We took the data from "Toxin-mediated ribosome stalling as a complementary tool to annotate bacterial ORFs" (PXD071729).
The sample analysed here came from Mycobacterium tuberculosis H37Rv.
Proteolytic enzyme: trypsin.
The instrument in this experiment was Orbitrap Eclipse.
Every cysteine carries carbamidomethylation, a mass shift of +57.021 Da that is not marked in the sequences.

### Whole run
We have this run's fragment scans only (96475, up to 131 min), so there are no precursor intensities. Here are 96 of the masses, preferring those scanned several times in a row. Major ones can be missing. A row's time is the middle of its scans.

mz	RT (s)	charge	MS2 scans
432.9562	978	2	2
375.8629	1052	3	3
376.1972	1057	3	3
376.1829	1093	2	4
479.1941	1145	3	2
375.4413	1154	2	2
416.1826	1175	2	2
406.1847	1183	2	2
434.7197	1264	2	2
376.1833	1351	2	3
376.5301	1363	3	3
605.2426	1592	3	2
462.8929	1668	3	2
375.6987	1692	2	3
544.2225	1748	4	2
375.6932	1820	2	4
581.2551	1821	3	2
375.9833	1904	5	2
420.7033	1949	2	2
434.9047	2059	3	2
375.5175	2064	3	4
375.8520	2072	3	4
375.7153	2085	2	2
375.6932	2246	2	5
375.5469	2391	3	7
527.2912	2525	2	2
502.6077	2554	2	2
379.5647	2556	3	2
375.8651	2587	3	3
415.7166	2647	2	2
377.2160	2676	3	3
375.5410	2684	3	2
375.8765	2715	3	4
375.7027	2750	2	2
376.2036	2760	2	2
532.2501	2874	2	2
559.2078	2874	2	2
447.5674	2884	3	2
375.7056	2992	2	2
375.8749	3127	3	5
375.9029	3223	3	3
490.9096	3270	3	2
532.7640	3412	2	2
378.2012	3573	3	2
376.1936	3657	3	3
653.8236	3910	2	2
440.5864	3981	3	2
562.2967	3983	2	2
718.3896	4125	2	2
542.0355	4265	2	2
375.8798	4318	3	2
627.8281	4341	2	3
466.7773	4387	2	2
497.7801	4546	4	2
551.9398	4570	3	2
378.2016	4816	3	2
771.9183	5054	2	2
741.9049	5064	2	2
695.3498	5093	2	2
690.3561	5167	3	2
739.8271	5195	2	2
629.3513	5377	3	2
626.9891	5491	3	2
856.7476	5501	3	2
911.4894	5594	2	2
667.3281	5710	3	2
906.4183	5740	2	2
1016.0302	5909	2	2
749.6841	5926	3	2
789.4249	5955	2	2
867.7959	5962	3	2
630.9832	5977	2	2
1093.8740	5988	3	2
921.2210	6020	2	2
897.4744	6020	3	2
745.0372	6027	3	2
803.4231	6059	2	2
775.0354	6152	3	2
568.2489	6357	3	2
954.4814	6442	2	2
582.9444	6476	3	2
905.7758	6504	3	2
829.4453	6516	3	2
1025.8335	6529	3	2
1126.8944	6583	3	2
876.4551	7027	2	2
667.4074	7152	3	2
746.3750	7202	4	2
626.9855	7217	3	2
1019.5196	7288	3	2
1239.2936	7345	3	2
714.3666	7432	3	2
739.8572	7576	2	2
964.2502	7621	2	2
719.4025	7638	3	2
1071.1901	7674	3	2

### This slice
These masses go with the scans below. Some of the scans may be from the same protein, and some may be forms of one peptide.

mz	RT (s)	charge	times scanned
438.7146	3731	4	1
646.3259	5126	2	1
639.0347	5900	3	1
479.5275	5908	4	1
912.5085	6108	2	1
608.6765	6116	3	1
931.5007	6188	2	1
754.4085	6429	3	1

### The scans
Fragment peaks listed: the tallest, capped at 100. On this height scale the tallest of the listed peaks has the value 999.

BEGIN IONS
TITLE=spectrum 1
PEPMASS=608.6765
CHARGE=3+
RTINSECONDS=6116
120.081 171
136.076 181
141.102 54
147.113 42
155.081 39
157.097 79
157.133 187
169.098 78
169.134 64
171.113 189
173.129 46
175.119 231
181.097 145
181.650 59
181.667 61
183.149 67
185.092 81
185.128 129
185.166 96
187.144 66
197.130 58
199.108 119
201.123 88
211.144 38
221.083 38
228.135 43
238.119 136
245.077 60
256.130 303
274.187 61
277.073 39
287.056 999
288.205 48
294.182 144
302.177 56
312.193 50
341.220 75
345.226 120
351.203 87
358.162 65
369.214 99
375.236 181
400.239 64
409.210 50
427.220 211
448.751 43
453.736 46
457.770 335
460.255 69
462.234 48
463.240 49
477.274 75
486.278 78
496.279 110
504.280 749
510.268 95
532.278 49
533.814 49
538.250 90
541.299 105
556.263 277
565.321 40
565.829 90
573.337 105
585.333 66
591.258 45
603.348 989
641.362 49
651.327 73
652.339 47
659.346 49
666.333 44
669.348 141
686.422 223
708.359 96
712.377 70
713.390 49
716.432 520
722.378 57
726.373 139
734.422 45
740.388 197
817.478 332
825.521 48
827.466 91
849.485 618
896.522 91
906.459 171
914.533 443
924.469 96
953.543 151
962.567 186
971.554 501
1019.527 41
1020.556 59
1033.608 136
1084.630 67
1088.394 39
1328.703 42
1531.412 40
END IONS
Peak identities: y1 +R (175.119) | y2 +V (274.187) | y3 +T (375.236) | y4 +E (504.280) | y5 +V (603.348) | y5++ (302.177) | y6 +L (716.432) | y7 +T (817.478) | y8 +P (914.533) | y8++ (457.770) | y9 +G (971.554) | y9++ (486.278) | y10 +L (1084.630) | y12 +DE (1328.703) | b2 +IA (185.128) | b7 (740.388) | y5-H2O (585.333) | y7-H2O++ (400.239) | y8-H2O (896.522) | y9-H2O (953.543) | y9-H2O++ (477.274) | y10-H2O++ (533.814) | b7-H2O (722.378) | a2 (157.133) | int. AP-CO (141.102) | int. GP (155.081) | int. AP (169.098) | int. LG (171.113) | int. TV-CO (173.129) | int. PT-H2O (181.097) | int. PT (199.108) | int. TV (201.123) | int. GPT-H2O (238.119) | int. DE (245.077) | int. GPT (256.130) | int. PTI-H2O (294.182) | int. PTI (312.193) | int. IDE (358.162) | int. LGPT (369.214) | int. PTID (427.220) | int. PTIDE (556.263) | int. PTIDEL (669.348)
Assignment: IAPTIDELGPTLVETVR
Confidence: confident, 99%
Runners-up: n/a

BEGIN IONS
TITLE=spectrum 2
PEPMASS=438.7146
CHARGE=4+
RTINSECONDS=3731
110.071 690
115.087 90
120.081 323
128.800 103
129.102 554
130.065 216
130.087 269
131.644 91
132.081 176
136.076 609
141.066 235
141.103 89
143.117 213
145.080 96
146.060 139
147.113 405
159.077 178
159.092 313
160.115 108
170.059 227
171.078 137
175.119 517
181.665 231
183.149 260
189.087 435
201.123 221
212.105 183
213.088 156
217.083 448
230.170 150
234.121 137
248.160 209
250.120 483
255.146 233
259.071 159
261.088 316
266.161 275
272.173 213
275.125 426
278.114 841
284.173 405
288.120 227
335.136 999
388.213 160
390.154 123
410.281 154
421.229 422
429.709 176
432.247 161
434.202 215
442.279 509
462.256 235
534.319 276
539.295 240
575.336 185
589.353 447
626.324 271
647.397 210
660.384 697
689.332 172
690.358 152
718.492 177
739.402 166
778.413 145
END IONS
Peak identities: y1 +K (147.113) | y2 +H (284.173) | y3 +H (421.229) | y4 +L (534.319) | y5 +L (647.397) | y7++ +TD (432.247) | b2 +NY (278.114) | b3 +G (335.136) | b4 +V (434.202) | y1-H2O (129.102) | y1-NH3 (130.087) | y2-H2O (266.161) | b2-NH3 (261.088) | a2 (250.120) | int. LHH (388.213) | Imm-H (110.071) | Imm-Y (136.076)
Assignment: NYGVPDNETDLLHHK
Confidence: confident, 99%
Runners-up: n/a

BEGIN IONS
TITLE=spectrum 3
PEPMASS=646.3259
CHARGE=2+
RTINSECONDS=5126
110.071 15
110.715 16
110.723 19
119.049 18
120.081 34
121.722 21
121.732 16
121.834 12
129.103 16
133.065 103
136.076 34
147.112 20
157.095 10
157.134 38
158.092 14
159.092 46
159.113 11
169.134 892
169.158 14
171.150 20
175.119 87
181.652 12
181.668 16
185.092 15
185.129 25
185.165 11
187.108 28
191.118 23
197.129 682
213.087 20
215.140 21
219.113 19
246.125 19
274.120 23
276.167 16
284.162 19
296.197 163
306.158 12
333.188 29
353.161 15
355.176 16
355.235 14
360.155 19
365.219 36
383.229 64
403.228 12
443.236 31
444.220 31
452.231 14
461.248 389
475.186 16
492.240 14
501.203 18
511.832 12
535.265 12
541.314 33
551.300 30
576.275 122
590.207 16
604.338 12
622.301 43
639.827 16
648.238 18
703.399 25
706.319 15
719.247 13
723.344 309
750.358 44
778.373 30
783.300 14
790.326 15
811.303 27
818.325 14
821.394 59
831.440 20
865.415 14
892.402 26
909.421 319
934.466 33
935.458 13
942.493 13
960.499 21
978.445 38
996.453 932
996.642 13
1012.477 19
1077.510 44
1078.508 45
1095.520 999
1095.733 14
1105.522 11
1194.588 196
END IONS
Peak identities: nothing assigned
Assignment: unidentified

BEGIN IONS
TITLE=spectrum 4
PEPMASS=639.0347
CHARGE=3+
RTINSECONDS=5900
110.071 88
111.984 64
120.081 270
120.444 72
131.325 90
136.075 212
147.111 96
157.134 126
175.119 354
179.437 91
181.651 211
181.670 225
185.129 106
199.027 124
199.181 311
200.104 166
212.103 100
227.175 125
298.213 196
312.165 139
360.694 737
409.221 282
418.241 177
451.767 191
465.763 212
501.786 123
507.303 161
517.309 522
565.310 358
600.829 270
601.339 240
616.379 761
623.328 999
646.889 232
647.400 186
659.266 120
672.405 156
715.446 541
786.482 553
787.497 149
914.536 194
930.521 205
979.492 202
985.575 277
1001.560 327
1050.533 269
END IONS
Peak identities: y1 +R (175.119) | y4 +AAT (418.241) | y5 +V (517.309) | y6 +V (616.379) | y7 +V (715.446) | y8 +A (786.482) | y9 +Q (914.536) | y10 +A (985.575) | y13++ +PPI (646.889) | b5 (623.328) | b5++ (312.165) | b6++ +P (360.694) | b7++ +P (409.221) | b8 +I (930.521) | b8++ (465.763) | b9 +A (1001.560) | b10++ +Q (565.310) | b11++ +A (600.829) | int. IA-CO (157.134) | int. IA (185.129) | int. AQ (200.104) | int. VVV (298.213) | Imm-H (110.071)
Assignment: RHDTLPPIAQAVVVAATR
Confidence: confident, 99%
Runners-up: n/a

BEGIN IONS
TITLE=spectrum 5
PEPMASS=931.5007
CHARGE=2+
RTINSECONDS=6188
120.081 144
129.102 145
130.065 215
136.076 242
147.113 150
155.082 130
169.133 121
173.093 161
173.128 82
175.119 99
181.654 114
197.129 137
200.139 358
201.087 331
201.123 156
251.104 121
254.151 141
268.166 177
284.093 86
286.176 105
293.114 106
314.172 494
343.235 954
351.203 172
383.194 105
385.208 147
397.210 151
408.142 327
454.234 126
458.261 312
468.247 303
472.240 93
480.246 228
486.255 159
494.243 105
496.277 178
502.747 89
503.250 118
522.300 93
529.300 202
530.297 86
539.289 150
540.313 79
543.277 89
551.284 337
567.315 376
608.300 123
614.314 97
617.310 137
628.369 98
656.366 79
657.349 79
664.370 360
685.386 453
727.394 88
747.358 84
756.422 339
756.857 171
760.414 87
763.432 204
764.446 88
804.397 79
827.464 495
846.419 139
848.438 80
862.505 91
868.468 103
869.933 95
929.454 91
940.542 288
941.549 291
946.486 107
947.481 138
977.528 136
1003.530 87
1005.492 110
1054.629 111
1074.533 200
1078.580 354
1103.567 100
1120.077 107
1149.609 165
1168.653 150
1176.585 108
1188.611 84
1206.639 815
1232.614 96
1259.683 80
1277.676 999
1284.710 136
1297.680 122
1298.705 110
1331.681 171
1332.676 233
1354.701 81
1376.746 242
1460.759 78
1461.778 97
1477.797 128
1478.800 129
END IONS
Peak identities: y1 +K (147.113) | y3 +GF (351.203) | y4 +E (480.246) | y5 +A (551.284) | y6 +L (664.370) | y7 +V (763.432) | y8 +V (862.505) | y9 +D (977.528) | y10 +T (1078.580) | y11 +A (1149.609) | y12 +G (1206.639) | y13 +A (1277.676) | y14 +V (1376.746) | y15 +T (1477.797) | b2 +AE (201.087) | b3 +L (314.172) | b4 +A (385.208) | b5 +T (486.255) | b7 +VA (656.366) | y1-H2O (129.102) | y15-NH3 (1460.759) | b5-H2O (468.247) | b6-H2O (567.315) | a2 (173.093) | a3 (286.176) | a5 (458.261) | a7 (628.369) | Imm-F (120.081) | y15 iso1 (1478.800)
Assignment: AELATVAGATDVVLAEGFK
Confidence: confident, 99%
Runners-up: n/a

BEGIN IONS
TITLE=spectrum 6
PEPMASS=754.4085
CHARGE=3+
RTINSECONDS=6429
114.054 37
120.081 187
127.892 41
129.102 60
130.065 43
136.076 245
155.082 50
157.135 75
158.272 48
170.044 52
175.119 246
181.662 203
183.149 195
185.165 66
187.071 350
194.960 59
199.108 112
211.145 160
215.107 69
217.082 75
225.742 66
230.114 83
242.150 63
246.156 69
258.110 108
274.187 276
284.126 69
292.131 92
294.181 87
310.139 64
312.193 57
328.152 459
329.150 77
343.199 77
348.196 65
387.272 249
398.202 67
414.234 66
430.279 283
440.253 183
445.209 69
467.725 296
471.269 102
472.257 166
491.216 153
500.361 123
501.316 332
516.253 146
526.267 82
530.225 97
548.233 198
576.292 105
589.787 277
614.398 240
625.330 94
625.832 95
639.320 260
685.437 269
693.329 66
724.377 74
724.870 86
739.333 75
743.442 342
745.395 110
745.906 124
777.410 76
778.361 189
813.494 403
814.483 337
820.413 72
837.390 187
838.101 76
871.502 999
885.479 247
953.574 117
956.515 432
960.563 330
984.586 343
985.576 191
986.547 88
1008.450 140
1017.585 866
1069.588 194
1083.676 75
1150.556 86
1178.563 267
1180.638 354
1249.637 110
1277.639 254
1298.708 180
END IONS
Peak identities: y1 +R (175.119) | y2 +V (274.187) | y4 +GV (430.279) | y5 +A (501.316) | y6 +I (614.398) | y7 +E (743.442) | y8 +A (814.483) | y9 +G (871.502) | y10 +L (984.586) | b2 +YQ (292.131) | b6 (837.390) | b7++ +P (467.725) | b8++ +P (516.253) | b9 +F (1178.563) | b9++ (589.787) | b10 +V (1277.639) | b10++ (639.320) | b12++ +LG (724.377) | a10 (1249.637) | int. LGA (242.150) | int. GAE (258.110) | Imm-F (120.081) | Imm-Y (136.076)
Assignment: YQYRPEPPFVLGAEIAGVVR
Confidence: confident, 99%
Runners-up: n/a

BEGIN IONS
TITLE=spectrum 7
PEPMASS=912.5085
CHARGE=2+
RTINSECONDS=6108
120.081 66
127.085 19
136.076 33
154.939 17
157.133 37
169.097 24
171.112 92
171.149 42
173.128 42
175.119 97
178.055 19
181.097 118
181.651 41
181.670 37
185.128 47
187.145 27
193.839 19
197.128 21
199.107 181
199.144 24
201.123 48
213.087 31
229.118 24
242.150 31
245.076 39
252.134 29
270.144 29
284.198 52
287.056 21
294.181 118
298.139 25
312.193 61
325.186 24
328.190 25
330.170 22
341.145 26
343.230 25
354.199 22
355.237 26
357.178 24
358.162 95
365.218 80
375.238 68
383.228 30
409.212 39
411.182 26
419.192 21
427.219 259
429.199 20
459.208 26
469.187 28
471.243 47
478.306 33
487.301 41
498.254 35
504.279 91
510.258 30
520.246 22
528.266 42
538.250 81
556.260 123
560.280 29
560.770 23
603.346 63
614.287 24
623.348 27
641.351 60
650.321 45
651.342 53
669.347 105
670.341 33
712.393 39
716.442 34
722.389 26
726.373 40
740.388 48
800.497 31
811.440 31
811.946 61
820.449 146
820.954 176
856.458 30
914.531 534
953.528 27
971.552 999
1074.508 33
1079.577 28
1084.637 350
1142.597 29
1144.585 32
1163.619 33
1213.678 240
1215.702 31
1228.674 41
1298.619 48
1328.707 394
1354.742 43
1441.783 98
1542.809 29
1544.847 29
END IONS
Same neutral mass as scan 1, in a different charge state and at about the same time. The peaks in common include scan 1's y1, y3, y4, y5, y8, y9, y10 and y12.
Peak identities: y1 +R (175.119) | y3 +TV (375.238) | y4 +E (504.279) | y5 +V (603.346) | y8 +PTL (914.531) | y9 +G (971.552) | y10 +L (1084.637) | y11 +E (1213.678) | y12 +D (1328.707) | y13 +I (1441.783) | y15++ +PT (820.449) | b2 +IA (185.128) | b4 +PT (383.228) | b7 +IDE (740.388) | y13-H2O++ (712.393) | y15-H2O++ (811.440) | b4-H2O (365.218) | b5-H2O (478.306) | a2 (157.133) | a4 (355.237) | int. AP (169.097) | int. LG (171.112) | int. TV-CO (173.128) | int. PT-H2O (181.097) | int. PT (199.107) | int. TV (201.123) | int. ID (229.118) | int. DE (245.076) | int. APT-H2O (252.134) | int. APT (270.144) | int. PTI-H2O (294.181) | int. PTI (312.193) | int. IDE (358.162) | int. PTID (427.219) | int. TIDE (459.208) | int. IDEL (471.243) | int. PTIDE (556.260) | int. PTLVET (641.351) | int. PTIDEL (669.347) | y15++ iso1 (820.954)
Assignment: IAPTIDELGPTLVETVR
Confidence: confident, 99%
Runners-up: n/a

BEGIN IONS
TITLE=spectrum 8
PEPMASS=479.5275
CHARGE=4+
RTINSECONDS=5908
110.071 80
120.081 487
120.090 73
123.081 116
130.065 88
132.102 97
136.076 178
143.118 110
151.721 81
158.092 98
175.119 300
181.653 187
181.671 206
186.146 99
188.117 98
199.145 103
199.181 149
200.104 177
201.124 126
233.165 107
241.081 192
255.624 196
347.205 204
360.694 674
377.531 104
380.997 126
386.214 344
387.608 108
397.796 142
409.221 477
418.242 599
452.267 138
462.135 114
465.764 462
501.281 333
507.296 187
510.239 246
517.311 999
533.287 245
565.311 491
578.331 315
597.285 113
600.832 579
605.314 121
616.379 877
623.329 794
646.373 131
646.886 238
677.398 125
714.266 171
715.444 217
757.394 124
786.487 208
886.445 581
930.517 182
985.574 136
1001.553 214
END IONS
The same neutral mass as scan 4, at another charge and at about the same time. Shared peaks include that scan's y1, y4, y5, y6, y7, y8, y10 and y13++.
Peak identities: y1 +R (175.119) | y3 +AT (347.205) | y4 +A (418.242) | y5 +V (517.311) | y6 +V (616.379) | y7 +V (715.444) | y8 +A (786.487) | y10 +AQ (985.574) | y13++ +PPI (646.886) | b4 (510.239) | b4++ (255.624) | b5 +L (623.329) | b6++ +P (360.694) | b7++ +P (409.221) | b8 +I (930.517) | b8++ (465.764) | b9 +A (1001.553) | b9++ (501.281) | b10++ +Q (565.311) | b11++ +A (600.832) | y1-NH3 (158.092) | b5-H2O (605.314) | int. VV (199.145) | int. AQ (200.104) | int. PPIAQ (507.296) | int. PPIAQA (578.331) | Imm-H (110.071)
Assignment: RHDTLPPIAQAVVVAATR
Confidence: confident, 99%
Runners-up: n/a

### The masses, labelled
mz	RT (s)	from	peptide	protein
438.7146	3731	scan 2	NYGVPDNETDLLHHK	Rv2082
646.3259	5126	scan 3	unknown	-
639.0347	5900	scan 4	RHDTLPPIAQAVVVAATR	Rv2082
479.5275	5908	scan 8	RHDTLPPIAQAVVVAATR	Rv2082
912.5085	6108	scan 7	IAPTIDELGPTLVETVR	Rv2082
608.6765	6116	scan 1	IAPTIDELGPTLVETVR	Rv2082
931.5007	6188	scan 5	AELATVAGATDVVLAEGFK	fadB4
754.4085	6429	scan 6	YQYRPEPPFVLGAEIAGVVR	fadB4

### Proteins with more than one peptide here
- Scans 1, 2, 4, 7 and 8: 3 peptides of Uncharacterized protein Rv2082 (Rv2082, Q10690). These scans cover residues 615-664 of its 721 residues.
- Scans 5 and 6: 2 peptides of Probable NADPH quinone oxidoreductase FadB4 (NADPH:quinone reductase) (Zeta-crystallin) (fadB4, P95185). These scans cover residues 49-68 and 176-194 of its 323 residues.